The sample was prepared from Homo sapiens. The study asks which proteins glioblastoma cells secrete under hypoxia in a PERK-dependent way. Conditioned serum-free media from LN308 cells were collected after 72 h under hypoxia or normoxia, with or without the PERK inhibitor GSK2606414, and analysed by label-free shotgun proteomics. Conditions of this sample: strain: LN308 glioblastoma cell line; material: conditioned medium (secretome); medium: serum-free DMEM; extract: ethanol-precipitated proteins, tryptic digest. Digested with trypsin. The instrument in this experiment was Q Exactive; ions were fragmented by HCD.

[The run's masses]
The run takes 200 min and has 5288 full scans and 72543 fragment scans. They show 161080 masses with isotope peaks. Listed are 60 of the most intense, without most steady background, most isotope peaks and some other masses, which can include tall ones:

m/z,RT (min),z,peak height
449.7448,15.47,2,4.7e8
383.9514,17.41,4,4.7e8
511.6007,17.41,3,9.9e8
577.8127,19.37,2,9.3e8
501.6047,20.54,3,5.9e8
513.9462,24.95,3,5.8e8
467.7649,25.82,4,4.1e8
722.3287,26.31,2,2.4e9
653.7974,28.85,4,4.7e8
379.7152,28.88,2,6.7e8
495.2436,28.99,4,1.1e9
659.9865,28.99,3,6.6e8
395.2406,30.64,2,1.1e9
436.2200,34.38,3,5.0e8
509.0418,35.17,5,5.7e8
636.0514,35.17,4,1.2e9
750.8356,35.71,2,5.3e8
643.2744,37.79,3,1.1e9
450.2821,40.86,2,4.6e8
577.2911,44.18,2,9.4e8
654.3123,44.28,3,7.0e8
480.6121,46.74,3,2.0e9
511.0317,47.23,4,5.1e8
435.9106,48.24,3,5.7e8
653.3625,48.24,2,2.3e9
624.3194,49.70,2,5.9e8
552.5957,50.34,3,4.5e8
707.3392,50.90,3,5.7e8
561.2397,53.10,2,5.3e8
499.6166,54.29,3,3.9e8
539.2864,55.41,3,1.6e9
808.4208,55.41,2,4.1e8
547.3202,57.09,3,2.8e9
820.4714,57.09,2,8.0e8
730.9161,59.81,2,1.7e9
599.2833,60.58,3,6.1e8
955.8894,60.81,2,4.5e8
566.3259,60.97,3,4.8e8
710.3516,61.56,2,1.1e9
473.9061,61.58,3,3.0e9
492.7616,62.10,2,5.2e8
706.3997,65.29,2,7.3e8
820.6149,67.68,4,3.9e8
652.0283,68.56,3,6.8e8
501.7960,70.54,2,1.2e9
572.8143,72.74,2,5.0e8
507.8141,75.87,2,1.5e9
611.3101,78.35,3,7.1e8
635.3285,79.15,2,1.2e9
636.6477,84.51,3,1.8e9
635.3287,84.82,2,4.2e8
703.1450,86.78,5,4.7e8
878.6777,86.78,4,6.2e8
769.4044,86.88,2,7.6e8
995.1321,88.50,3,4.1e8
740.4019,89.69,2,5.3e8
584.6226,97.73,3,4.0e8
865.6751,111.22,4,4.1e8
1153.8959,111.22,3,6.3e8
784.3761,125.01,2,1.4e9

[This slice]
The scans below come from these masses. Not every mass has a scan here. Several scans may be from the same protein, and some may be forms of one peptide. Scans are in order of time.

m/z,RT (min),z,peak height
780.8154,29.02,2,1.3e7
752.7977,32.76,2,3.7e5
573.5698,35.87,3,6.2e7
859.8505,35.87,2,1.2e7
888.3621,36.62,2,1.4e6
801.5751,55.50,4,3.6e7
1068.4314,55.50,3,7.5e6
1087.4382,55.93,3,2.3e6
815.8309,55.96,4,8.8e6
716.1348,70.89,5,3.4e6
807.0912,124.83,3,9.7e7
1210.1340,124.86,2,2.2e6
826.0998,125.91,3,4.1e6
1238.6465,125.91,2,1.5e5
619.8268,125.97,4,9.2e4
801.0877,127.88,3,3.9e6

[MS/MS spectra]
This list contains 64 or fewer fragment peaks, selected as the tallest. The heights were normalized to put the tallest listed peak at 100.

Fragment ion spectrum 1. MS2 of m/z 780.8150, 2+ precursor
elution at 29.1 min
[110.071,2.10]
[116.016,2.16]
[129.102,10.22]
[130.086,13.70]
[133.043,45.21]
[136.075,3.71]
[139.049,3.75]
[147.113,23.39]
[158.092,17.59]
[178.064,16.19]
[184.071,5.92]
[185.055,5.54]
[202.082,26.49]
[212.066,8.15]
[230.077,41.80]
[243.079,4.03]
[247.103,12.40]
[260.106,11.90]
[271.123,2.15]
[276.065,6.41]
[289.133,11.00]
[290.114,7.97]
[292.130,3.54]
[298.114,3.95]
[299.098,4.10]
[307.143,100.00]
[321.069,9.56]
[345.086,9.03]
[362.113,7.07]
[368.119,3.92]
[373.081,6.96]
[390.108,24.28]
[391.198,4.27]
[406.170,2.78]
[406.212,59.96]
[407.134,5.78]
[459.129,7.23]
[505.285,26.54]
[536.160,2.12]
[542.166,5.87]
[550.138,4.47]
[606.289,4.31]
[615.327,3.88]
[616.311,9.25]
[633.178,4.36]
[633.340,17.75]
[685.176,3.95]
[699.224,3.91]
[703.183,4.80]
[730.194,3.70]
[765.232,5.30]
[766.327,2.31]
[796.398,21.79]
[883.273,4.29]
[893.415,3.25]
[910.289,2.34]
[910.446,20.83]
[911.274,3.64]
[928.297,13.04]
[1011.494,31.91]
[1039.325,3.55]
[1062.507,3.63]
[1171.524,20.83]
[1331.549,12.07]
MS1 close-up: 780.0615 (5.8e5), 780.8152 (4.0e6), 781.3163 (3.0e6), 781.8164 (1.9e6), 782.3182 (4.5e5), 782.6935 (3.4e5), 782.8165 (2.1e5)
Proposed sequence: [Carbamidomethyl]-GDC[Carbamidomethyl]C[Carbamidomethyl]TNYQVVC[Carbamidomethyl]K
Confidence: 0.65
Not ruled out: GD[Carbamidomethyl]C[Carbamidomethyl]C[Carbamidomethyl]TNYQVVC[Carbamidomethyl]K (prob. 0.05); another sequence or form (prob. 0.30)
The site of the modification is ambiguous.
Ion assignments, assuming the first:
[110.071,2.10] (unassigned)
[116.016,2.16] (unassigned)
[129.102,10.22] (y1-H2O+)
[130.086,13.70] (y1-NH3+)
[133.043,45.21] (Imm-C(cam))
[136.075,3.71] (Imm-Y)
[139.049,3.75] (unassigned)
[147.113,23.39] (y1+)
[158.092,17.59] (unassigned)
[178.064,16.19] (unassigned)
[184.071,5.92] (unassigned)
[185.055,5.54] (unassigned)
[202.082,26.49] (a2+)
[212.066,8.15] (b2-H2O+)
[230.077,41.80] (b2+)
[243.079,4.03] (unassigned)
[247.103,12.40] (unassigned)
[260.106,11.90] (VC[Carbamidomethyl] internal)
[271.123,2.15] (unassigned)
[276.065,6.41] (DC[Carbamidomethyl] internal)
[289.133,11.00] (y2-H2O+)
[290.114,7.97] (y2-NH3+)
[292.130,3.54] (YQ internal)
[298.114,3.95] (unassigned)
[299.098,4.10] (unassigned)
[307.143,100.00] (y2+)
[321.069,9.56] (C[Carbamidomethyl]C[Carbamidomethyl] internal)
[345.086,9.03] (unassigned)
[362.113,7.07] (a3+)
[368.119,3.92] (unassigned)
[373.081,6.96] (unassigned)
[390.108,24.28] (b3+)
[391.198,4.27] (YQV internal)
[406.170,2.78] (NYQ internal)
[406.212,59.96] (y3+)
[407.134,5.78] (unassigned)
[459.129,7.23] (unassigned)
[505.285,26.54] (y4+)
[536.160,2.12] (C[Carbamidomethyl]C[Carbamidomethyl]TN internal)
[542.166,5.87] (unassigned)
[550.138,4.47] (b4+)
[606.289,4.31] (unassigned)
[615.327,3.88] (unassigned)
[616.311,9.25] (y5-NH3+)
[633.178,4.36] (b5-H2O+)
[633.340,17.75] (y5+)
[685.176,3.95] (unassigned)
[699.224,3.91] (unassigned)
[703.183,4.80] (unassigned)
[730.194,3.70] (unassigned)
[765.232,5.30] (b6+)
[766.327,2.31] (unassigned)
[796.398,21.79] (y6+)
[883.273,4.29] (unassigned)
[893.415,3.25] (y7-NH3+)
[910.289,2.34] (b7-H2O+)
[910.446,20.83] (y7+)
[911.274,3.64] (b7-NH3+)
[928.297,13.04] (b7+)
[1011.494,31.91] (y8+)
[1039.325,3.55] (b8-NH3+)
[1062.507,3.63] (unassigned)
[1171.524,20.83] (y9+)
[1331.549,12.07] (y10+)

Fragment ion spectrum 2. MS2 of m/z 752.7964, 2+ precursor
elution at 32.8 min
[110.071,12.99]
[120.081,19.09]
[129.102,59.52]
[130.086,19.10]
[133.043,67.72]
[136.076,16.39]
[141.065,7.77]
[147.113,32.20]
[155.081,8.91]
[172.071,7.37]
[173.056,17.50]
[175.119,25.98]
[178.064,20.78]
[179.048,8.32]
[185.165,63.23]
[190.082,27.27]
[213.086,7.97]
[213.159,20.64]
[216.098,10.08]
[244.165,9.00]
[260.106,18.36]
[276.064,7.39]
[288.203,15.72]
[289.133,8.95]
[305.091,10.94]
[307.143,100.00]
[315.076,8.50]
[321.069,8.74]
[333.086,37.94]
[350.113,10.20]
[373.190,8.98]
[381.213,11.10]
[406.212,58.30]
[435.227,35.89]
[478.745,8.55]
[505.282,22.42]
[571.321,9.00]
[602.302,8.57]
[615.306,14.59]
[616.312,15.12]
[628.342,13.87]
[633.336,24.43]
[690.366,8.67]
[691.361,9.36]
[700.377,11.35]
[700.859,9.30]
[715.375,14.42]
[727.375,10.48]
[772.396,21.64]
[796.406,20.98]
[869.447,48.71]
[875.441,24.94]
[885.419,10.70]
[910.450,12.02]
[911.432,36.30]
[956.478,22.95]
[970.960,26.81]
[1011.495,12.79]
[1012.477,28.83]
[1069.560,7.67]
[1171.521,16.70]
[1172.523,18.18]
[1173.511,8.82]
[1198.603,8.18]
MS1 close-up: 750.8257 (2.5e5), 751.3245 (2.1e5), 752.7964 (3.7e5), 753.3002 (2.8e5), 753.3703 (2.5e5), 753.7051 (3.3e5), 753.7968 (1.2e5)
Proposed sequence: GDC[Carbamidomethyl]C[Carbamidomethyl]TN[Deamidated]YQVVC[Carbamidomethyl]K
Confidence: 0.98
Ion assignments:
[110.071,12.99] (unassigned)
[120.081,19.09] (unassigned)
[129.102,59.52] (y1-H2O+)
[130.086,19.10] (y1-NH3+)
[133.043,67.72] (Imm-C(cam))
[136.076,16.39] (Imm-Y)
[141.065,7.77] (unassigned)
[147.113,32.20] (y1+)
[155.081,8.91] (unassigned)
[172.071,7.37] (unassigned)
[173.056,17.50] (b2+)
[175.119,25.98] (unassigned)
[178.064,20.78] (unassigned)
[179.048,8.32] (unassigned)
[185.165,63.23] (unassigned)
[190.082,27.27] (unassigned)
[213.086,7.97] (unassigned)
[213.159,20.64] (unassigned)
[216.098,10.08] (unassigned)
[244.165,9.00] (unassigned)
[260.106,18.36] (unassigned)
[276.064,7.39] (unassigned)
[288.203,15.72] (unassigned)
[289.133,8.95] (y2-H2O+)
[305.091,10.94] (a3+)
[307.143,100.00] (y2+)
[315.076,8.50] (b3-H2O+)
[321.069,8.74] (unassigned)
[333.086,37.94] (b3+)
[350.113,10.20] (unassigned)
[373.190,8.98] (unassigned)
[381.213,11.10] (unassigned)
[406.212,58.30] (y3+)
[435.227,35.89] (unassigned)
[478.745,8.55] (unassigned)
[505.282,22.42] (y4+)
[571.321,9.00] (unassigned)
[602.302,8.57] (unassigned)
[615.306,14.59] (unassigned)
[616.312,15.12] (y5-NH3+)
[628.342,13.87] (unassigned)
[633.336,24.43] (y5+)
[690.366,8.67] (unassigned)
[691.361,9.36] (unassigned)
[700.377,11.35] (unassigned)
[700.859,9.30] (unassigned)
[715.375,14.42] (unassigned)
[727.375,10.48] (unassigned)
[772.396,21.64] (unassigned)
[796.406,20.98] (y6+)
[869.447,48.71] (unassigned)
[875.441,24.94] (unassigned)
[885.419,10.70] (unassigned)
[910.450,12.02] (unassigned)
[911.432,36.30] (y7+)
[956.478,22.95] (unassigned)
[970.960,26.81] (unassigned)
[1011.495,12.79] (unassigned)
[1012.477,28.83] (y8+)
[1069.560,7.67] (unassigned)
[1171.521,16.70] (unassigned)
[1172.523,18.18] (unassigned)
[1173.511,8.82] (unassigned)
[1198.603,8.18] (unassigned)

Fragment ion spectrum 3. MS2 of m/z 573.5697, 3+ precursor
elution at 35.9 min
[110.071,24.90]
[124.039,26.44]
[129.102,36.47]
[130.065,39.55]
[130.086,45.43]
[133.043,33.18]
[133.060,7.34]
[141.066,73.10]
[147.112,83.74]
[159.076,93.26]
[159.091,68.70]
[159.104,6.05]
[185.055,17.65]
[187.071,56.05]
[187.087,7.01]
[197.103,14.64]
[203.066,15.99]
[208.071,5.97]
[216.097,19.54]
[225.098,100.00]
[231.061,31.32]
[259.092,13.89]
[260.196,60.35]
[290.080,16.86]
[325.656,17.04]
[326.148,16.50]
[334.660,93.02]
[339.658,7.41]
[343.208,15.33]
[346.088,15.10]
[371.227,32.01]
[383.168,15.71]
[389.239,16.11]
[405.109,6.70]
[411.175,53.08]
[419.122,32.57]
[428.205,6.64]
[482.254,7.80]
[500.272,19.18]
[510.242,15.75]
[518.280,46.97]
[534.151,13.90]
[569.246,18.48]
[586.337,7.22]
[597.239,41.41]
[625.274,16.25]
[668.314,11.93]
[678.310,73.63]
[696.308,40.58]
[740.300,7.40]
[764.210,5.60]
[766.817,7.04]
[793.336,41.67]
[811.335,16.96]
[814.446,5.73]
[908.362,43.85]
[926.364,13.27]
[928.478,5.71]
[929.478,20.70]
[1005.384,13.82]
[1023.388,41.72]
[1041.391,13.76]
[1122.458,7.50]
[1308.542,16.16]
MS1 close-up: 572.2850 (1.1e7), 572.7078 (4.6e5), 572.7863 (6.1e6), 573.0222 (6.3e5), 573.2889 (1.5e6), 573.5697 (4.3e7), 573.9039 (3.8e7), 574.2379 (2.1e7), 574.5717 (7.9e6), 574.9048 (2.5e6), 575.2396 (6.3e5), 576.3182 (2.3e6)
Proposed sequence: GESHWVDDDC[Carbamidomethyl]EEIK
Confidence: 0.99
Ion assignments:
[110.071,24.90] (Imm-H)
[124.039,26.44] (unassigned)
[129.102,36.47] (y1-H2O+)
[130.065,39.55] (unassigned)
[130.086,45.43] (y1-NH3+)
[133.043,33.18] (Imm-C(cam))
[133.060,7.34] (unassigned)
[141.066,73.10] (unassigned)
[147.112,83.74] (y1+)
[159.076,93.26] (a2+)
[159.091,68.70] (Imm-W)
[159.104,6.05] (unassigned)
[185.055,17.65] (unassigned)
[187.071,56.05] (b2+)
[187.087,7.01] (unassigned)
[197.103,14.64] (SH-CO internal)
[203.066,15.99] (DD-CO internal)
[208.071,5.97] (unassigned)
[216.097,19.54] (unassigned)
[225.098,100.00] (SH internal)
[231.061,31.32] (DD internal)
[259.092,13.89] (EE internal)
[260.196,60.35] (y2+)
[290.080,16.86] (C[Carbamidomethyl]E internal)
[325.656,17.04] (unassigned)
[326.148,16.50] (unassigned)
[334.660,93.02] (unassigned)
[339.658,7.41] (y5++)
[343.208,15.33] (unassigned)
[346.088,15.10] (DDD internal)
[371.227,32.01] (y3-H2O+)
[383.168,15.71] (unassigned)
[389.239,16.11] (y3+)
[405.109,6.70] (DC[Carbamidomethyl]E internal)
[411.175,53.08] (SHW internal)
[419.122,32.57] (C[Carbamidomethyl]EE internal)
[428.205,6.64] (unassigned)
[482.254,7.80] (unassigned)
[500.272,19.18] (y4-H2O+)
[510.242,15.75] (SHWV internal)
[518.280,46.97] (y4+)
[534.151,13.90] (DC[Carbamidomethyl]EE internal)
[569.246,18.48] (a5+)
[586.337,7.22] (unassigned)
[597.239,41.41] (b5+)
[625.274,16.25] (unassigned)
[668.314,11.93] (a6+)
[678.310,73.63] (y5+)
[696.308,40.58] (b6+)
[740.300,7.40] (unassigned)
[764.210,5.60] (unassigned)
[766.817,7.04] (y12++)
[793.336,41.67] (y6+)
[811.335,16.96] (b7+)
[814.446,5.73] (unassigned)
[908.362,43.85] (y7+)
[926.364,13.27] (b8+)
[928.478,5.71] (unassigned)
[929.478,20.70] (unassigned)
[1005.384,13.82] (y8-H2O+)
[1023.388,41.72] (y8+)
[1041.391,13.76] (b9+)
[1122.458,7.50] (y9+)
[1308.542,16.16] (y10+)

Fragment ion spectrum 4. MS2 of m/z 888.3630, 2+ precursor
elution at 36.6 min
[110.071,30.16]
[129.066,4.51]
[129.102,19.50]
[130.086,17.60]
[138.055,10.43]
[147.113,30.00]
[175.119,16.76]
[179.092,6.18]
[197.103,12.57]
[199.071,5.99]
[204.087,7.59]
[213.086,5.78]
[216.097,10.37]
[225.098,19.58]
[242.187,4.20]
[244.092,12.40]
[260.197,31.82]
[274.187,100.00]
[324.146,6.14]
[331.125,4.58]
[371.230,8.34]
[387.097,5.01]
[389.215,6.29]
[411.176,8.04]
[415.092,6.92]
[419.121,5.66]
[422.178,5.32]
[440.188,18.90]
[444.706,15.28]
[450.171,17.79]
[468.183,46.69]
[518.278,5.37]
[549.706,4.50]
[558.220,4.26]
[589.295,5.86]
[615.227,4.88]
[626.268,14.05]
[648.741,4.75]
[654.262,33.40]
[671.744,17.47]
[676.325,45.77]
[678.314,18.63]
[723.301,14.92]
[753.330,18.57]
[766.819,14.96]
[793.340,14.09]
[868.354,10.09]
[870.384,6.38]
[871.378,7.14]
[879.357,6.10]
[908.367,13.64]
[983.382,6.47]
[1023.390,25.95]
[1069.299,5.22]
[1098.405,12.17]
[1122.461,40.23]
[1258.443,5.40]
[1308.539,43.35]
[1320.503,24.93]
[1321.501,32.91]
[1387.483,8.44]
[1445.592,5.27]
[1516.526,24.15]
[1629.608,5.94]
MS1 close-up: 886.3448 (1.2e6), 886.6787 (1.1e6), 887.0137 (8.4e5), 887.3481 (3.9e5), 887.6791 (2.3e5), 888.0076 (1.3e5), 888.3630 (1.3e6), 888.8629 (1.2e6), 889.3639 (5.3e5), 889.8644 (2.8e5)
Relative to scan 3, the neutral mass is about 57.02 Da heavier. The peaks in common include scan 3's y4+, y5+, y6+, y7+, y8+, y9+, y10+ and y12++. Shifted by that mass: scan 3's b2+ to 244.092, b5+ to 654.262, b6+ to 753.330, b7+ to 868.354, b8+ to 983.382.
Proposed sequence: [Carbamidomethyl]-GESHWVDDDC[Carbamidomethyl]EEIK
Confidence: 0.60
Not ruled out: GE[Carbamidomethyl]SHWVDDDC[Carbamidomethyl]EEIK (prob. 0.10); another sequence or form (prob. 0.30)
The site of the modification is ambiguous.
Ion assignments, assuming the first:
[110.071,30.16] (Imm-H)
[129.066,4.51] (unassigned)
[129.102,19.50] (y1-H2O+)
[130.086,17.60] (y1-NH3+)
[138.055,10.43] (unassigned)
[147.113,30.00] (y1+)
[175.119,16.76] (unassigned)
[179.092,6.18] (unassigned)
[197.103,12.57] (SH-CO internal)
[199.071,5.99] (unassigned)
[204.087,7.59] (unassigned)
[213.086,5.78] (unassigned)
[216.097,10.37] (a2+)
[225.098,19.58] (SH internal)
[242.187,4.20] (y2-H2O+)
[244.092,12.40] (b2+)
[260.197,31.82] (y2+)
[274.187,100.00] (unassigned)
[324.146,6.14] (HW internal)
[331.125,4.58] (b3+)
[371.230,8.34] (y3-H2O+)
[387.097,5.01] (unassigned)
[389.215,6.29] (unassigned)
[411.176,8.04] (SHW internal)
[415.092,6.92] (unassigned)
[419.121,5.66] (C[Carbamidomethyl]EE internal)
[422.178,5.32] (unassigned)
[440.188,18.90] (a4+)
[444.706,15.28] (unassigned)
[450.171,17.79] (b4-H2O+)
[468.183,46.69] (b4+)
[518.278,5.37] (y4+)
[549.706,4.50] (b9++)
[558.220,4.26] (unassigned)
[589.295,5.86] (unassigned)
[615.227,4.88] (unassigned)
[626.268,14.05] (a5+)
[648.741,4.75] (unassigned)
[654.262,33.40] (b5+)
[671.744,17.47] (unassigned)
[676.325,45.77] (unassigned)
[678.314,18.63] (y5+)
[723.301,14.92] (y11++)
[753.330,18.57] (b6+)
[766.819,14.96] (y12++)
[793.340,14.09] (y6+)
[868.354,10.09] (b7+)
[870.384,6.38] (unassigned)
[871.378,7.14] (unassigned)
[879.357,6.10] (p-H2O++)
[908.367,13.64] (y7+)
[983.382,6.47] (b8+)
[1023.390,25.95] (y8+)
[1069.299,5.22] (unassigned)
[1098.405,12.17] (b9+)
[1122.461,40.23] (y9+)
[1258.443,5.40] (b10+)
[1308.539,43.35] (y10+)
[1320.503,24.93] (unassigned)
[1321.501,32.91] (unassigned)
[1387.483,8.44] (b11+)
[1445.592,5.27] (y11+)
[1516.526,24.15] (b12+)
[1629.608,5.94] (b13+)

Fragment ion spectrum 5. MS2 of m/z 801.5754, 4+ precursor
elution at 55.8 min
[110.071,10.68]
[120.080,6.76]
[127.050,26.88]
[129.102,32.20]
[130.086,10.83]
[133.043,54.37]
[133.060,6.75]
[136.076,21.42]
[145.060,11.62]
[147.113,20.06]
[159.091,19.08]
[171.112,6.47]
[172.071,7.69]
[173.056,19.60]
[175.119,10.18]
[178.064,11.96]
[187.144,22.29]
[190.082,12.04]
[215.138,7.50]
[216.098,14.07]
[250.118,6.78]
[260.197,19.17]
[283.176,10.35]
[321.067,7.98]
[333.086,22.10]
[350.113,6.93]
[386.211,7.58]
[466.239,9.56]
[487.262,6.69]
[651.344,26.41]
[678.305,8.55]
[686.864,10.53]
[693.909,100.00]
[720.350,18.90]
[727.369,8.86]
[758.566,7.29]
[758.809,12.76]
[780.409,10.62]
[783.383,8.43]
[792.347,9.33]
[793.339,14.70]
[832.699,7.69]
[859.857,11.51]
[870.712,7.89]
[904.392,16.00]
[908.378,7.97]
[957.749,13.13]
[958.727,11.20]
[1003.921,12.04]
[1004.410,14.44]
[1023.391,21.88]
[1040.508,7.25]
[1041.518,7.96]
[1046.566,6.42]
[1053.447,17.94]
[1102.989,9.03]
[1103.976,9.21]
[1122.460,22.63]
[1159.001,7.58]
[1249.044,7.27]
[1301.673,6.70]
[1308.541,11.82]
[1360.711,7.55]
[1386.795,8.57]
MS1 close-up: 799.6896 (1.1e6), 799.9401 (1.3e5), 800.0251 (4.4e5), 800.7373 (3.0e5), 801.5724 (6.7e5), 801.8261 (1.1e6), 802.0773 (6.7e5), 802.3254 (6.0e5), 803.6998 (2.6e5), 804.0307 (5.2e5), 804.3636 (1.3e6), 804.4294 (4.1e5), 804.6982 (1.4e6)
Against scan 3, this peptide measures about 1484.59 Da heavier. Recurring here: scan 3's y1+, y2+, y5+, y6+, y8+, y9+ and y10+.
Proposed sequence: GDC[Carbamidomethyl]C[Carbamidomethyl]TNYQVVC[Carbamidomethyl]KGESHWVDDDC[Carbamidomethyl]EEIK
Confidence: 0.99
Ion assignments:
[110.071,10.68] (Imm-H)
[120.080,6.76] (unassigned)
[127.050,26.88] (unassigned)
[129.102,32.20] (y1-H2O+)
[130.086,10.83] (y1-NH3+)
[133.043,54.37] (Imm-C(cam))
[133.060,6.75] (unassigned)
[136.076,21.42] (Imm-Y)
[145.060,11.62] (a2+)
[147.113,20.06] (y1+)
[159.091,19.08] (Imm-W)
[171.112,6.47] (unassigned)
[172.071,7.69] (unassigned)
[173.056,19.60] (b2+)
[175.119,10.18] (unassigned)
[178.064,11.96] (unassigned)
[187.144,22.29] (unassigned)
[190.082,12.04] (unassigned)
[215.138,7.50] (unassigned)
[216.098,14.07] (unassigned)
[250.118,6.78] (unassigned)
[260.197,19.17] (y2+)
[283.176,10.35] (unassigned)
[321.067,7.98] (unassigned)
[333.086,22.10] (b3+)
[350.113,6.93] (unassigned)
[386.211,7.58] (unassigned)
[466.239,9.56] (unassigned)
[487.262,6.69] (unassigned)
[651.344,26.41] (unassigned)
[678.305,8.55] (y5+)
[686.864,10.53] (unassigned)
[693.909,100.00] (unassigned)
[720.350,18.90] (unassigned)
[727.369,8.86] (unassigned)
[758.566,7.29] (y24++++)
[758.809,12.76] (unassigned)
[780.409,10.62] (unassigned)
[783.383,8.43] (unassigned)
[792.347,9.33] (unassigned)
[793.339,14.70] (y6+)
[832.699,7.69] (y20+++)
[859.857,11.51] (y14++)
[870.712,7.89] (y21+++)
[904.392,16.00] (y22+++)
[908.378,7.97] (unassigned)
[957.749,13.13] (y23+++)
[958.727,11.20] (unassigned)
[1003.921,12.04] (y16++)
[1004.410,14.44] (unassigned)
[1023.391,21.88] (y8+)
[1040.508,7.25] (unassigned)
[1041.518,7.96] (unassigned)
[1046.566,6.42] (unassigned)
[1053.447,17.94] (y17++)
[1102.989,9.03] (y18++)
[1103.976,9.21] (unassigned)
[1122.460,22.63] (y9+)
[1159.001,7.58] (unassigned)
[1249.044,7.27] (unassigned)
[1301.673,6.70] (unassigned)
[1308.541,11.82] (y10+)
[1360.711,7.55] (unassigned)
[1386.795,8.57] (unassigned)

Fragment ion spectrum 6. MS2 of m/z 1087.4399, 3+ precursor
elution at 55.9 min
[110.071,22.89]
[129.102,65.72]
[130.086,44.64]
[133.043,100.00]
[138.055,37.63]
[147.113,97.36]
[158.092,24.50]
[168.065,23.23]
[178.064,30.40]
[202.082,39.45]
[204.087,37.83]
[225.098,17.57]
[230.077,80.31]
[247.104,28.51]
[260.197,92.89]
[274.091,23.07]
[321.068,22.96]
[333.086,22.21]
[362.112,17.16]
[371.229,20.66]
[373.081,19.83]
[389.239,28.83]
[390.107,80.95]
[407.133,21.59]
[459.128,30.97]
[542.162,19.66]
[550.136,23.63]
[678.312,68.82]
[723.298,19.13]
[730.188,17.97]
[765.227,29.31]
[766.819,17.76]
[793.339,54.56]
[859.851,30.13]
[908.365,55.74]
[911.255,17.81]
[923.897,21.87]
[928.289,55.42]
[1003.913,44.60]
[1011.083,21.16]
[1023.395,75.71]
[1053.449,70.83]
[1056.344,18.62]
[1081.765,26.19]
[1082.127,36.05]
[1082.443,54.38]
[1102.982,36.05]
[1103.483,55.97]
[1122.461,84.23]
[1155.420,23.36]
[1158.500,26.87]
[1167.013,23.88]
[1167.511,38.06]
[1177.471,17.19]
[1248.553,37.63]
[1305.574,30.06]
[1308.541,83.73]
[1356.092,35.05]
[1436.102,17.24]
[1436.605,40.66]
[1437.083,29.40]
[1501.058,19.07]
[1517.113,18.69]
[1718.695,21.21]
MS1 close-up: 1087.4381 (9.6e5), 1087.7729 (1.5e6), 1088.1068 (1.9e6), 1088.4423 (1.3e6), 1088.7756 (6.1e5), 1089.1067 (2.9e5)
Against scan 5, the neutral mass is about 57.03 Da heavier. The peaks in common include that scan's y6+, y8+, y9+, y10+, y14++, y16++, y17++ and y18++. Shifted by that mass: that scan's b2+ to 230.077, b3+ to 390.107.
Proposed sequence: [Carbamidomethyl]-GDC[Carbamidomethyl]C[Carbamidomethyl]TNYQVVC[Carbamidomethyl]KGESHWVDDDC[Carbamidomethyl]EEIK
Confidence: 0.65
Not ruled out: another sequence or form (prob. 0.35)
Ion assignments:
[110.071,22.89] (Imm-H)
[129.102,65.72] (y1-H2O+)
[130.086,44.64] (y1-NH3+)
[133.043,100.00] (Imm-C(cam))
[138.055,37.63] (unassigned)
[147.113,97.36] (y1+)
[158.092,24.50] (unassigned)
[168.065,23.23] (unassigned)
[178.064,30.40] (unassigned)
[202.082,39.45] (a2+)
[204.087,37.83] (unassigned)
[225.098,17.57] (SH internal)
[230.077,80.31] (b2+)
[247.104,28.51] (unassigned)
[260.197,92.89] (y2+)
[274.091,23.07] (unassigned)
[321.068,22.96] (C[Carbamidomethyl]C[Carbamidomethyl] internal)
[333.086,22.21] (unassigned)
[362.112,17.16] (a3+)
[371.229,20.66] (y3-H2O+)
[373.081,19.83] (unassigned)
[389.239,28.83] (y3+)
[390.107,80.95] (b3+)
[407.133,21.59] (unassigned)
[459.128,30.97] (unassigned)
[542.162,19.66] (unassigned)
[550.136,23.63] (b4+)
[678.312,68.82] (y5+)
[723.298,19.13] (y11++)
[730.188,17.97] (unassigned)
[765.227,29.31] (b6+)
[766.819,17.76] (y12++)
[793.339,54.56] (y6+)
[859.851,30.13] (y14++)
[908.365,55.74] (y7+)
[911.255,17.81] (unassigned)
[923.897,21.87] (y15++)
[928.289,55.42] (b7+)
[1003.913,44.60] (y16++)
[1011.083,21.16] (y24+++)
[1023.395,75.71] (y8+)
[1053.449,70.83] (y17++)
[1056.344,18.62] (b8+)
[1081.765,26.19] (p-NH3+++)
[1082.127,36.05] (unassigned)
[1082.443,54.38] (unassigned)
[1102.982,36.05] (y18++)
[1103.483,55.97] (y18++ M+1)
[1122.461,84.23] (y9+)
[1155.420,23.36] (b9+)
[1158.500,26.87] (y19-NH3++)
[1167.013,23.88] (y19++)
[1167.511,38.06] (y19++ M+1)
[1177.471,17.19] (unassigned)
[1248.553,37.63] (y20++)
[1305.574,30.06] (y21++)
[1308.541,83.73] (y10+)
[1356.092,35.05] (y22++)
[1436.102,17.24] (y23++)
[1436.605,40.66] (y23++ M+1)
[1437.083,29.40] (unassigned)
[1501.058,19.07] (b24++)
[1517.113,18.69] (unassigned)
[1718.695,21.21] (y14+)

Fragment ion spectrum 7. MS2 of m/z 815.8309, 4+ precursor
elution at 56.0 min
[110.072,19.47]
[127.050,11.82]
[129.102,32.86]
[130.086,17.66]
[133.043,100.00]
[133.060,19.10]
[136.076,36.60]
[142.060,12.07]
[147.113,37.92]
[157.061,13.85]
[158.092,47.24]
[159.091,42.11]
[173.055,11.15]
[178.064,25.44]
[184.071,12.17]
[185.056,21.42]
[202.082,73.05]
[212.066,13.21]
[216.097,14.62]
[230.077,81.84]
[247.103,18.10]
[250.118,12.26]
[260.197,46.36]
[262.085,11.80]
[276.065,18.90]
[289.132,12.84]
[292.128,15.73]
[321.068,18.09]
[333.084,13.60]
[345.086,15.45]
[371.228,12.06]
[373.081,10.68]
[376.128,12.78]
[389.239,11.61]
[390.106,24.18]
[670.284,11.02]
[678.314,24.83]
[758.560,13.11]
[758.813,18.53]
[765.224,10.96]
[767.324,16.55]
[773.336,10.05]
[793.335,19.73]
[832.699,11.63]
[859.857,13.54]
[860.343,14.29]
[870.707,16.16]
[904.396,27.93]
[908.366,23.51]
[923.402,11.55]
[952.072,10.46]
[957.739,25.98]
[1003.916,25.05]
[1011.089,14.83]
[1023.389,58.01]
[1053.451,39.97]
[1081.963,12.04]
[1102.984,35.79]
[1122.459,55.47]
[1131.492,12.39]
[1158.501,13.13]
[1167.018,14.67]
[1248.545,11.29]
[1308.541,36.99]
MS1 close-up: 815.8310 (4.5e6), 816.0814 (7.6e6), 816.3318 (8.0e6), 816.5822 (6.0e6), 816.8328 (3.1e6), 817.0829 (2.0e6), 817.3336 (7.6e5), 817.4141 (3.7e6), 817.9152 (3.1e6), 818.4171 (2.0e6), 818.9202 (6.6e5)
Against scan 5, the neutral mass is about 57.02 Da heavier. Shared peaks include that scan's y16++, y17++, y18++, y20+++, y21+++, y22+++, y23+++ and y24++++. Moved by the same mass: scan 5's b2+ to 230.077, b3+ to 390.106.
Proposed sequence: [Carbamidomethyl]-GDC[Carbamidomethyl]C[Carbamidomethyl]TNYQVVC[Carbamidomethyl]KGESHWVDDDC[Carbamidomethyl]EEIK
Confidence: 0.65
Not ruled out: GD[Carbamidomethyl]C[Carbamidomethyl]C[Carbamidomethyl]TNYQVVC[Carbamidomethyl]KGESHWVDDDC[Carbamidomethyl]EEIK (prob. 0.05); another sequence or form (prob. 0.30)
The site of the modification is ambiguous.
Ion assignments, assuming the first:
[110.072,19.47] (Imm-H)
[127.050,11.82] (unassigned)
[129.102,32.86] (y1-H2O+)
[130.086,17.66] (y1-NH3+)
[133.043,100.00] (Imm-C(cam))
[133.060,19.10] (unassigned)
[136.076,36.60] (Imm-Y)
[142.060,12.07] (unassigned)
[147.113,37.92] (y1+)
[157.061,13.85] (unassigned)
[158.092,47.24] (unassigned)
[159.091,42.11] (Imm-W)
[173.055,11.15] (unassigned)
[178.064,25.44] (unassigned)
[184.071,12.17] (unassigned)
[185.056,21.42] (unassigned)
[202.082,73.05] (a2+)
[212.066,13.21] (b2-H2O+)
[216.097,14.62] (TN internal)
[230.077,81.84] (b2+)
[247.103,18.10] (unassigned)
[250.118,12.26] (unassigned)
[260.197,46.36] (y2+)
[262.085,11.80] (C[Carbamidomethyl]T internal)
[276.065,18.90] (DC[Carbamidomethyl] internal)
[289.132,12.84] (C[Carbamidomethyl]K internal)
[292.128,15.73] (YQ internal)
[321.068,18.09] (C[Carbamidomethyl]C[Carbamidomethyl] internal)
[333.084,13.60] (unassigned)
[345.086,15.45] (unassigned)
[371.228,12.06] (y3-H2O+)
[373.081,10.68] (unassigned)
[376.128,12.78] (C[Carbamidomethyl]TN internal)
[389.239,11.61] (y3+)
[390.106,24.18] (b3+)
[670.284,11.02] (unassigned)
[678.314,24.83] (y5+)
[758.560,13.11] (y24++++)
[758.813,18.53] (y24++++ M+1)
[765.224,10.96] (b6+)
[767.324,16.55] (unassigned)
[773.336,10.05] (unassigned)
[793.335,19.73] (y6+)
[832.699,11.63] (y20+++)
[859.857,13.54] (y14++)
[860.343,14.29] (unassigned)
[870.707,16.16] (y21+++)
[904.396,27.93] (y22+++)
[908.366,23.51] (y7+)
[923.402,11.55] (unassigned)
[952.072,10.46] (unassigned)
[957.739,25.98] (y23+++)
[1003.916,25.05] (y16++)
[1011.089,14.83] (y24+++)
[1023.389,58.01] (y8+)
[1053.451,39.97] (y17++)
[1081.963,12.04] (unassigned)
[1102.984,35.79] (y18++)
[1122.459,55.47] (y9+)
[1131.492,12.39] (unassigned)
[1158.501,13.13] (y19-NH3++)
[1167.018,14.67] (y19++)
[1248.545,11.29] (y20++)
[1308.541,36.99] (y10+)

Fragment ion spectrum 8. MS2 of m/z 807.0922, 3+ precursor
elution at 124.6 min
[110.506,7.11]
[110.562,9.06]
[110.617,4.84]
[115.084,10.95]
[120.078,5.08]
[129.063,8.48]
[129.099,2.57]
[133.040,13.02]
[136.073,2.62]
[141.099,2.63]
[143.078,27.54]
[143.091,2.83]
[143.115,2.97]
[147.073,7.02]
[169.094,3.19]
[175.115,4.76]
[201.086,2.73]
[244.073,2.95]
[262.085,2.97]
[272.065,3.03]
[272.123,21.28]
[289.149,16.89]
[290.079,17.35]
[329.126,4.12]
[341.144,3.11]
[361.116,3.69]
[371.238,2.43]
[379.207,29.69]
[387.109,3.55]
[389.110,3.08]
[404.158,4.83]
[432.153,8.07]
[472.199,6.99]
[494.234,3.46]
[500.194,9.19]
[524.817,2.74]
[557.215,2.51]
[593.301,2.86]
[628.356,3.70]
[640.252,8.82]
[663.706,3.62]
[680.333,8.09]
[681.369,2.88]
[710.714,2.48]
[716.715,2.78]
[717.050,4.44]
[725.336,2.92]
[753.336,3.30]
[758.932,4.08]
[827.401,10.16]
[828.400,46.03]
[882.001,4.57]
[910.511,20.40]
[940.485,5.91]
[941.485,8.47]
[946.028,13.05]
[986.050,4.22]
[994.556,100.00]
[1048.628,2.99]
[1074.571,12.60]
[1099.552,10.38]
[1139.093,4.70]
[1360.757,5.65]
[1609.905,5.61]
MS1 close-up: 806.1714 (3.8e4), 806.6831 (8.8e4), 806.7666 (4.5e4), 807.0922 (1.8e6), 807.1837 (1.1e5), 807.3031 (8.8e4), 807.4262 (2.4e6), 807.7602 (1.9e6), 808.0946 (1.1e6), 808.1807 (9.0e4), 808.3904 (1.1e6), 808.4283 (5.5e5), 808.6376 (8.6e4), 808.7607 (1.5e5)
Proposed sequence: AAEC[Carbamidomethyl]PAGFVRPPLIIFSVDGFR
Confidence: 0.99
Ion assignments:
[110.506,7.11] (unassigned)
[110.562,9.06] (unassigned)
[110.617,4.84] (unassigned)
[115.084,10.95] (unassigned)
[120.078,5.08] (Imm-F)
[129.063,8.48] (unassigned)
[129.099,2.57] (unassigned)
[133.040,13.02] (unassigned)
[136.073,2.62] (unassigned)
[141.099,2.63] (unassigned)
[143.078,27.54] (unassigned)
[143.091,2.83] (unassigned)
[143.115,2.97] (unassigned)
[147.073,7.02] (unassigned)
[169.094,3.19] (unassigned)
[175.115,4.76] (unassigned)
[201.086,2.73] (AE internal)
[244.073,2.95] (unassigned)
[262.085,2.97] (EC[Carbamidomethyl]-CO internal)
[272.065,3.03] (unassigned)
[272.123,21.28] (b3+)
[289.149,16.89] (unassigned)
[290.079,17.35] (EC[Carbamidomethyl] internal)
[329.126,4.12] (C[Carbamidomethyl]PA internal)
[341.144,3.11] (unassigned)
[361.116,3.69] (AEC[Carbamidomethyl] internal)
[371.238,2.43] (unassigned)
[379.207,29.69] (y3+)
[387.109,3.55] (unassigned)
[389.110,3.08] (unassigned)
[404.158,4.83] (a4+)
[432.153,8.07] (b4+)
[472.199,6.99] (unassigned)
[494.234,3.46] (y4+)
[500.194,9.19] (unassigned)
[524.817,2.74] (unassigned)
[557.215,2.51] (unassigned)
[593.301,2.86] (y5+)
[628.356,3.70] (PAGFVR internal)
[640.252,8.82] (unassigned)
[663.706,3.62] (unassigned)
[680.333,8.09] (y6+)
[681.369,2.88] (unassigned)
[710.714,2.48] (unassigned)
[716.715,2.78] (y19+++)
[717.050,4.44] (y19+++ M+1)
[725.336,2.92] (unassigned)
[753.336,3.30] (unassigned)
[758.932,4.08] (y13++)
[827.401,10.16] (y7+)
[828.400,46.03] (unassigned)
[882.001,4.57] (y15++)
[910.511,20.40] (y16++)
[940.485,5.91] (y8+)
[941.485,8.47] (unassigned)
[946.028,13.05] (y17++)
[986.050,4.22] (y18-NH3++)
[994.556,100.00] (y18++)
[1048.628,2.99] (unassigned)
[1074.571,12.60] (y19++)
[1099.552,10.38] (unassigned)
[1139.093,4.70] (y20++)
[1360.757,5.65] (y12+)
[1609.905,5.61] (unassigned)

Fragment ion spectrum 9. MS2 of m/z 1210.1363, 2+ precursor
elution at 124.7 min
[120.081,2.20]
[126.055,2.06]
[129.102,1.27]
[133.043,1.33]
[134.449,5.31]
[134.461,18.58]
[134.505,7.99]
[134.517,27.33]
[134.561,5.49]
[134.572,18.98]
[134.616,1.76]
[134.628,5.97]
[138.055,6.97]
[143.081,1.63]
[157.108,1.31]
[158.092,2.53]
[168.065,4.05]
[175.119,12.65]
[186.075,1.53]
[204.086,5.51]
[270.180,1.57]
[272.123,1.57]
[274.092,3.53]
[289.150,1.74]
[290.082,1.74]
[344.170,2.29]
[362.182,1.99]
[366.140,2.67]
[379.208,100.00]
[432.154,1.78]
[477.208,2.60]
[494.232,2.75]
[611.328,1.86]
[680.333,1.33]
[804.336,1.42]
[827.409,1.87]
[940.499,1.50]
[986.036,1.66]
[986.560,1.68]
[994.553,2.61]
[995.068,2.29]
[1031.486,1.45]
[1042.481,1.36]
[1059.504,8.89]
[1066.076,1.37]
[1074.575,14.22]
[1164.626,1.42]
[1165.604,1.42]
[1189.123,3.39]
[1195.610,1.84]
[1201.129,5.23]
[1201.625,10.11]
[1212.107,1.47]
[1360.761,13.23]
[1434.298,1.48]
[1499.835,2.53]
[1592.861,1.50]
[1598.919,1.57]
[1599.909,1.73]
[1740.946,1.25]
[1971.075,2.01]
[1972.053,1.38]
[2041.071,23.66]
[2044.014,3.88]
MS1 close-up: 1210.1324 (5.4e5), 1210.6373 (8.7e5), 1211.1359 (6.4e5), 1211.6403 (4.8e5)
The same neutral mass as scan 8, at another charge and at about the same time. The peaks in common include that scan's b4+, y3+, y4+, y6+, y7+, y12+, y18++ and y19++.
Proposed sequence: AAEC[Carbamidomethyl]PAGFVRPPLIIFSVDGFR
Confidence: 0.99
Ion assignments:
[120.081,2.20] (Imm-F)
[126.055,2.06] (unassigned)
[129.102,1.27] (unassigned)
[133.043,1.33] (Imm-C(cam))
[134.449,5.31] (unassigned)
[134.461,18.58] (unassigned)
[134.505,7.99] (unassigned)
[134.517,27.33] (unassigned)
[134.561,5.49] (unassigned)
[134.572,18.98] (unassigned)
[134.616,1.76] (unassigned)
[134.628,5.97] (unassigned)
[138.055,6.97] (unassigned)
[143.081,1.63] (b2+)
[157.108,1.31] (y1-H2O+)
[158.092,2.53] (y1-NH3+)
[168.065,4.05] (unassigned)
[175.119,12.65] (y1+)
[186.075,1.53] (unassigned)
[204.086,5.51] (unassigned)
[270.180,1.57] (unassigned)
[272.123,1.57] (b3+)
[274.092,3.53] (unassigned)
[289.150,1.74] (unassigned)
[290.082,1.74] (EC[Carbamidomethyl] internal)
[344.170,2.29] (unassigned)
[362.182,1.99] (y3-NH3+)
[366.140,2.67] (unassigned)
[379.208,100.00] (y3+)
[432.154,1.78] (b4+)
[477.208,2.60] (y4-NH3+)
[494.232,2.75] (y4+)
[611.328,1.86] (unassigned)
[680.333,1.33] (y6+)
[804.336,1.42] (b8+)
[827.409,1.87] (y7+)
[940.499,1.50] (unassigned)
[986.036,1.66] (y18-NH3++)
[986.560,1.68] (unassigned)
[994.553,2.61] (y18++)
[995.068,2.29] (unassigned)
[1031.486,1.45] (unassigned)
[1042.481,1.36] (b10-NH3+)
[1059.504,8.89] (b10+)
[1066.076,1.37] (unassigned)
[1074.575,14.22] (y19++)
[1164.626,1.42] (unassigned)
[1165.604,1.42] (y21-H2O++)
[1189.123,3.39] (unassigned)
[1195.610,1.84] (unassigned)
[1201.129,5.23] (p-H2O++)
[1201.625,10.11] (p-NH3++)
[1212.107,1.47] (unassigned)
[1360.761,13.23] (y12+)
[1434.298,1.48] (unassigned)
[1499.835,2.53] (y13-NH3+)
[1592.861,1.50] (b15+)
[1598.919,1.57] (y14-NH3+)
[1599.909,1.73] (y14-NH3+ M+1)
[1740.946,1.25] (unassigned)
[1971.075,2.01] (y18-NH3+)
[1972.053,1.38] (unassigned)
[2041.071,23.66] (b19+)
[2044.014,3.88] (unassigned)

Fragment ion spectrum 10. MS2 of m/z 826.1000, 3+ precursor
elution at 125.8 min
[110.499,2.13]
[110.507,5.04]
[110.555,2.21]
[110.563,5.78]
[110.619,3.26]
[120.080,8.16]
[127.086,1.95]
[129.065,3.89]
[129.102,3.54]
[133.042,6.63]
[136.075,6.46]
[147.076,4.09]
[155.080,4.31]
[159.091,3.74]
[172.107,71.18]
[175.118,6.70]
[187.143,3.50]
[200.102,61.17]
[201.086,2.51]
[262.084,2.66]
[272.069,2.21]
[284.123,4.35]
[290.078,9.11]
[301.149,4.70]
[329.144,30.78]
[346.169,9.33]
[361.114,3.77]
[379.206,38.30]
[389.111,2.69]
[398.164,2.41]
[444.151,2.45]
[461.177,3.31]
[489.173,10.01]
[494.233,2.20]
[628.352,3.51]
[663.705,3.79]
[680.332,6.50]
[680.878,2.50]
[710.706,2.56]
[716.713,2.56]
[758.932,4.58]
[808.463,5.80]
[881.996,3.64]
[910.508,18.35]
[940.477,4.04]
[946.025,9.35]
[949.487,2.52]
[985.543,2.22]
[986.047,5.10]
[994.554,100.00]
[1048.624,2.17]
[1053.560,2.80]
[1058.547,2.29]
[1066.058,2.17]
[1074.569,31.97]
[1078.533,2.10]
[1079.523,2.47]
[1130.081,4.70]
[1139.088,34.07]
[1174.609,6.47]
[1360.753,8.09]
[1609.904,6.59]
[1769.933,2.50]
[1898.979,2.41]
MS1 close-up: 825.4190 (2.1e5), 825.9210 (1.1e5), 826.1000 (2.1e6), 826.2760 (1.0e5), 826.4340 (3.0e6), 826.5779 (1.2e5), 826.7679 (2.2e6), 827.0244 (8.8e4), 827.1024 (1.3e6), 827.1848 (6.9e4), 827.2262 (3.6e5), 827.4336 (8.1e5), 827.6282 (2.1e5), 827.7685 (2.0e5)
Compared with scan 9, this peptide measures about 57.02 Da heavier. Shared peaks include that scan's y1+, y3+, y4+, y6+, y12+, y18++ and y19++. Shifted by that mass: that scan's b2+ to 200.102, b3+ to 329.144, b4+ to 489.173.
Proposed sequence: [Carbamidomethyl]-AAEC[Carbamidomethyl]PAGFVRPPLIIFSVDGFR
Confidence: 0.90
Ion assignments:
[110.499,2.13] (unassigned)
[110.507,5.04] (unassigned)
[110.555,2.21] (unassigned)
[110.563,5.78] (unassigned)
[110.619,3.26] (unassigned)
[120.080,8.16] (Imm-F)
[127.086,1.95] (unassigned)
[129.065,3.89] (b1+)
[129.102,3.54] (unassigned)
[133.042,6.63] (Imm-C(cam))
[136.075,6.46] (unassigned)
[147.076,4.09] (unassigned)
[155.080,4.31] (unassigned)
[159.091,3.74] (unassigned)
[172.107,71.18] (a2+)
[175.118,6.70] (y1+)
[187.143,3.50] (unassigned)
[200.102,61.17] (b2+)
[201.086,2.51] (AE internal)
[262.084,2.66] (EC[Carbamidomethyl]-CO internal)
[272.069,2.21] (EC[Carbamidomethyl]-H2O internal)
[284.123,4.35] (unassigned)
[290.078,9.11] (EC[Carbamidomethyl] internal)
[301.149,4.70] (a3+)
[329.144,30.78] (b3+)
[346.169,9.33] (unassigned)
[361.114,3.77] (AEC[Carbamidomethyl] internal)
[379.206,38.30] (y3+)
[389.111,2.69] (unassigned)
[398.164,2.41] (unassigned)
[444.151,2.45] (unassigned)
[461.177,3.31] (a4+)
[489.173,10.01] (b4+)
[494.233,2.20] (y4+)
[628.352,3.51] (PAGFVR internal)
[663.705,3.79] (unassigned)
[680.332,6.50] (y6+)
[680.878,2.50] (y12++)
[710.706,2.56] (unassigned)
[716.713,2.56] (y19+++)
[758.932,4.58] (y13++)
[808.463,5.80] (y14++)
[881.996,3.64] (y15++)
[910.508,18.35] (y16++)
[940.477,4.04] (y8+)
[946.025,9.35] (y17++)
[949.487,2.52] (unassigned)
[985.543,2.22] (y18-H2O++)
[986.047,5.10] (y18-NH3++)
[994.554,100.00] (y18++)
[1048.624,2.17] (unassigned)
[1053.560,2.80] (y9+)
[1058.547,2.29] (unassigned)
[1066.058,2.17] (y19-NH3++)
[1074.569,31.97] (y19++)
[1078.533,2.10] (unassigned)
[1079.523,2.47] (unassigned)
[1130.081,4.70] (y20-H2O++)
[1139.088,34.07] (y20++)
[1174.609,6.47] (y21++)
[1360.753,8.09] (y12+)
[1609.904,6.59] (unassigned)
[1769.933,2.50] (unassigned)
[1898.979,2.41] (unassigned)

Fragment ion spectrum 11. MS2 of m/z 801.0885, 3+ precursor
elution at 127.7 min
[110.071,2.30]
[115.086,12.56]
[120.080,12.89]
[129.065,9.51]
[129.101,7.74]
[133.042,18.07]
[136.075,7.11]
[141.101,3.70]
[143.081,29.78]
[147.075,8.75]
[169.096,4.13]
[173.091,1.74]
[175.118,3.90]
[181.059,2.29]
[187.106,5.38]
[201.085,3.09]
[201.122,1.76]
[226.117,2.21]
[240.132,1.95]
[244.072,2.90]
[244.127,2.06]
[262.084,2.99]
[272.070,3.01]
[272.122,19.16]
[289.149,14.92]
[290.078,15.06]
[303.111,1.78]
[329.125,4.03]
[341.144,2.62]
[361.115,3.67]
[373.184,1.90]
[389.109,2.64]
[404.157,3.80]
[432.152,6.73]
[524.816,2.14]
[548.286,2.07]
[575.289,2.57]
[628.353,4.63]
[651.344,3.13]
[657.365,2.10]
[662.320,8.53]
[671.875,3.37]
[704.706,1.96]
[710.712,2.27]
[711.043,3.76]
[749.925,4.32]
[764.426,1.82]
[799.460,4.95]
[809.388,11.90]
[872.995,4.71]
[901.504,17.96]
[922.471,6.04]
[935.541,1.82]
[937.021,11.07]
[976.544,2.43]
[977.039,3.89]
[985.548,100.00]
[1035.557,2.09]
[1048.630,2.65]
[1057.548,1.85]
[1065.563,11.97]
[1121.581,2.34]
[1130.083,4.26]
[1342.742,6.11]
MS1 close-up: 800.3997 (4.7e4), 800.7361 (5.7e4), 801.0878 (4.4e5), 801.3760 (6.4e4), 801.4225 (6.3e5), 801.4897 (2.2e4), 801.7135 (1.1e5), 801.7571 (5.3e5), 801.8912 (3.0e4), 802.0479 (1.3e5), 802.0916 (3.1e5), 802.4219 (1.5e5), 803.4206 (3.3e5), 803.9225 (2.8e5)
Against scan 8, the neutral mass is about 18.01 Da lighter. Recurring here: scan 8's b3+ and b4+. Shifted by that mass: that scan's y5+ to 575.289, y6+ to 662.320, y7+ to 809.388, y8+ to 922.471, y12+ to 1342.742.
Proposed sequence: AAEC[Carbamidomethyl]PAGFVRPPLIIFSVD[Dehydrated]GFR
Confidence: 0.85
Not ruled out: another sequence or form (prob. 0.15)
Ion assignments:
[110.071,2.30] (unassigned)
[115.086,12.56] (a2+)
[120.080,12.89] (Imm-F)
[129.065,9.51] (AG internal)
[129.101,7.74] (unassigned)
[133.042,18.07] (Imm-C(cam))
[136.075,7.11] (unassigned)
[141.101,3.70] (PA-CO internal)
[143.081,29.78] (b2+)
[147.075,8.75] (unassigned)
[169.096,4.13] (PA internal)
[173.091,1.74] (AE-CO internal)
[175.118,3.90] (y1+)
[181.059,2.29] (unassigned)
[187.106,5.38] (SV internal)
[201.085,3.09] (AE internal)
[201.122,1.76] (unassigned)
[226.117,2.21] (PAG internal)
[240.132,1.95] (unassigned)
[244.072,2.90] (unassigned)
[244.127,2.06] (a3+)
[262.084,2.99] (EC[Carbamidomethyl]-CO internal)
[272.070,3.01] (EC[Carbamidomethyl]-H2O internal)
[272.122,19.16] (b3+)
[289.149,14.92] (unassigned)
[290.078,15.06] (EC[Carbamidomethyl] internal)
[303.111,1.78] (unassigned)
[329.125,4.03] (C[Carbamidomethyl]PA internal)
[341.144,2.62] (SVD[Dehydrated]G internal)
[361.115,3.67] (AEC[Carbamidomethyl] internal)
[373.184,1.90] (PAGF internal)
[389.109,2.64] (unassigned)
[404.157,3.80] (a4+)
[432.152,6.73] (b4+)
[524.816,2.14] (unassigned)
[548.286,2.07] (unassigned)
[575.289,2.57] (y5+)
[628.353,4.63] (PAGFVR internal)
[651.344,3.13] (unassigned)
[657.365,2.10] (unassigned)
[662.320,8.53] (y6+)
[671.875,3.37] (y12++)
[704.706,1.96] (unassigned)
[710.712,2.27] (y19+++)
[711.043,3.76] (y19+++ M+1)
[749.925,4.32] (y13++)
[764.426,1.82] (unassigned)
[799.460,4.95] (y14++)
[809.388,11.90] (y7+)
[872.995,4.71] (y15++)
[901.504,17.96] (y16++)
[922.471,6.04] (y8+)
[935.541,1.82] (unassigned)
[937.021,11.07] (y17++)
[976.544,2.43] (y18-H2O++)
[977.039,3.89] (y18-NH3++)
[985.548,100.00] (y18++)
[1035.557,2.09] (y9+)
[1048.630,2.65] (unassigned)
[1057.548,1.85] (unassigned)
[1065.563,11.97] (y19++)
[1121.581,2.34] (unassigned)
[1130.083,4.26] (y20++)
[1342.742,6.11] (y12+)

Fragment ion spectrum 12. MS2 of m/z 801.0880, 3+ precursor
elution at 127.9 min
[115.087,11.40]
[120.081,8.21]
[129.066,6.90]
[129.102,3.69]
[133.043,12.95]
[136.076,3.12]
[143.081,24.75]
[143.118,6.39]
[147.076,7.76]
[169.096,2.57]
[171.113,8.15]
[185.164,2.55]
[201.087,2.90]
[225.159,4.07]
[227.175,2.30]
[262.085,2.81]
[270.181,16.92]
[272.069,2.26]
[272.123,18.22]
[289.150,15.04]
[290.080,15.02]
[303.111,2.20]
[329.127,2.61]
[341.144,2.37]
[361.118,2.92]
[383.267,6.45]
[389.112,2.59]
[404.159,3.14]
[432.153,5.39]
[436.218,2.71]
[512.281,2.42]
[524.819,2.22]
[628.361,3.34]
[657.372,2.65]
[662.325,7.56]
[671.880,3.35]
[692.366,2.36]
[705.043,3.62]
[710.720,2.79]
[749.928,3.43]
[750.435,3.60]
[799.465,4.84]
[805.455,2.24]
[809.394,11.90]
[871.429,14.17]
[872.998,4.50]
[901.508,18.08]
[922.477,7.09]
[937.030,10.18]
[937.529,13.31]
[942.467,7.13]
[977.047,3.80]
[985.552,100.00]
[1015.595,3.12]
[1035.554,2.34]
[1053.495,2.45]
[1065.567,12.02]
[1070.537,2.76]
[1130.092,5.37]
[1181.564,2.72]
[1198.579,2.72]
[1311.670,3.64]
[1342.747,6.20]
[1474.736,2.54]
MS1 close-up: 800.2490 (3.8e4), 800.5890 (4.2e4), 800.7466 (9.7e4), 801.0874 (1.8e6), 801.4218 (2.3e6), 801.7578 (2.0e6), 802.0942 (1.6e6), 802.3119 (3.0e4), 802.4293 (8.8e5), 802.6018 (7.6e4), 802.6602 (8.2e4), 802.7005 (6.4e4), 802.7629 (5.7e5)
Same precursor as scan 11 and at about the same time. The peaks in common include that scan's y13++, y14++, y15++, y16++, y17++, y18++, y19++ and y20++.
Proposed sequence: AAEC[Carbamidomethyl]PAGFVRPPLIIFSVD[Dehydrated]GFR
Confidence: 0.80
Not ruled out: another sequence or form (prob. 0.20)
Ion assignments:
[115.087,11.40] (a2+)
[120.081,8.21] (Imm-F)
[129.066,6.90] (AG internal)
[129.102,3.69] (unassigned)
[133.043,12.95] (Imm-C(cam))
[136.076,3.12] (unassigned)
[143.081,24.75] (b2+)
[143.118,6.39] (unassigned)
[147.076,7.76] (unassigned)
[169.096,2.57] (PA internal)
[171.113,8.15] (unassigned)
[185.164,2.55] (unassigned)
[201.087,2.90] (AE internal)
[225.159,4.07] (unassigned)
[227.175,2.30] (LI internal)
[262.085,2.81] (EC[Carbamidomethyl]-CO internal)
[270.181,16.92] (unassigned)
[272.069,2.26] (EC[Carbamidomethyl]-H2O internal)
[272.123,18.22] (b3+)
[289.150,15.04] (unassigned)
[290.080,15.02] (EC[Carbamidomethyl] internal)
[303.111,2.20] (unassigned)
[329.127,2.61] (C[Carbamidomethyl]PA internal)
[341.144,2.37] (SVD[Dehydrated]G internal)
[361.118,2.92] (AEC[Carbamidomethyl] internal)
[383.267,6.45] (unassigned)
[389.112,2.59] (unassigned)
[404.159,3.14] (a4+)
[432.153,5.39] (b4+)
[436.218,2.71] (unassigned)
[512.281,2.42] (unassigned)
[524.819,2.22] (unassigned)
[628.361,3.34] (unassigned)
[657.372,2.65] (unassigned)
[662.325,7.56] (y6+)
[671.880,3.35] (y12++)
[692.366,2.36] (unassigned)
[705.043,3.62] (unassigned)
[710.720,2.79] (unassigned)
[749.928,3.43] (y13++)
[750.435,3.60] (y13++ M+1)
[799.465,4.84] (y14++)
[805.455,2.24] (unassigned)
[809.394,11.90] (y7+)
[871.429,14.17] (unassigned)
[872.998,4.50] (y15++)
[901.508,18.08] (y16++)
[922.477,7.09] (y8+)
[937.030,10.18] (y17++)
[937.529,13.31] (y17++ M+1)
[942.467,7.13] (unassigned)
[977.047,3.80] (y18-NH3++)
[985.552,100.00] (y18++)
[1015.595,3.12] (unassigned)
[1035.554,2.34] (y9+)
[1053.495,2.45] (unassigned)
[1065.567,12.02] (y19++)
[1070.537,2.76] (unassigned)
[1130.092,5.37] (y20++)
[1181.564,2.72] (unassigned)
[1198.579,2.72] (unassigned)
[1311.670,3.64] (unassigned)
[1342.747,6.20] (y12+)
[1474.736,2.54] (unassigned)

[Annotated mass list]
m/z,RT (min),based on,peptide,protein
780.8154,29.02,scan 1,[Carbamidomethyl]-GDC[Carbamidomethyl]C[Carbamidomethyl]TNYQVVC[Carbamidomethyl]K (uncertain),"ENPP2, if the peptide is right"
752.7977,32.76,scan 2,GDC[Carbamidomethyl]C[Carbamidomethyl]TN[Deamidated]YQVVC[Carbamidomethyl]K,ENPP2
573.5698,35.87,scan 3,GESHWVDDDC[Carbamidomethyl]EEIK,ENPP2
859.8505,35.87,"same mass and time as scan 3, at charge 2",GESHWVDDDC[Carbamidomethyl]EEIK,ENPP2
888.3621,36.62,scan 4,[Carbamidomethyl]-GESHWVDDDC[Carbamidomethyl]EEIK (uncertain),"ENPP2, if the peptide is right"
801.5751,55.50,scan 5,GDC[Carbamidomethyl]C[Carbamidomethyl]TNYQVVC[Carbamidomethyl]KGESHWVDDDC[Carbamidomethyl]EEIK,ENPP2
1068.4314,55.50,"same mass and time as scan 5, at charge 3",GDC[Carbamidomethyl]C[Carbamidomethyl]TNYQVVC[Carbamidomethyl]KGESHWVDDDC[Carbamidomethyl]EEIK,ENPP2
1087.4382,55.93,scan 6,[Carbamidomethyl]-GDC[Carbamidomethyl]C[Carbamidomethyl]TNYQVVC[Carbamidomethyl]KGESHWVDDDC[Carbamidomethyl]EEIK (uncertain),"ENPP2, if the peptide is right"
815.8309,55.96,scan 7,[Carbamidomethyl]-GDC[Carbamidomethyl]C[Carbamidomethyl]TNYQVVC[Carbamidomethyl]KGESHWVDDDC[Carbamidomethyl]EEIK (uncertain),"ENPP2, if the peptide is right"
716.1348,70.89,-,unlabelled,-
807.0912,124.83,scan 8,AAEC[Carbamidomethyl]PAGFVRPPLIIFSVDGFR,ENPP2
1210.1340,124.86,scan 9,AAEC[Carbamidomethyl]PAGFVRPPLIIFSVDGFR,ENPP2
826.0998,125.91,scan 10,[Carbamidomethyl]-AAEC[Carbamidomethyl]PAGFVRPPLIIFSVDGFR,ENPP2
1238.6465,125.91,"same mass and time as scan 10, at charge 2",[Carbamidomethyl]-AAEC[Carbamidomethyl]PAGFVRPPLIIFSVDGFR,ENPP2
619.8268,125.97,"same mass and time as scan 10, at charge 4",[Carbamidomethyl]-AAEC[Carbamidomethyl]PAGFVRPPLIIFSVDGFR,ENPP2
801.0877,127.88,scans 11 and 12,AAEC[Carbamidomethyl]PAGFVRPPLIIFSVD[Dehydrated]GFR,ENPP2

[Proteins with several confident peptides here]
- Scans 2, 3, 5, 8, 9, 10 and 11: 4 peptides of Autotaxin (ENPP2, Q13822). These scans cover residues 128-175 of its 863 residues. Scans 1, 4, 6, 7 and 12 may belong here too.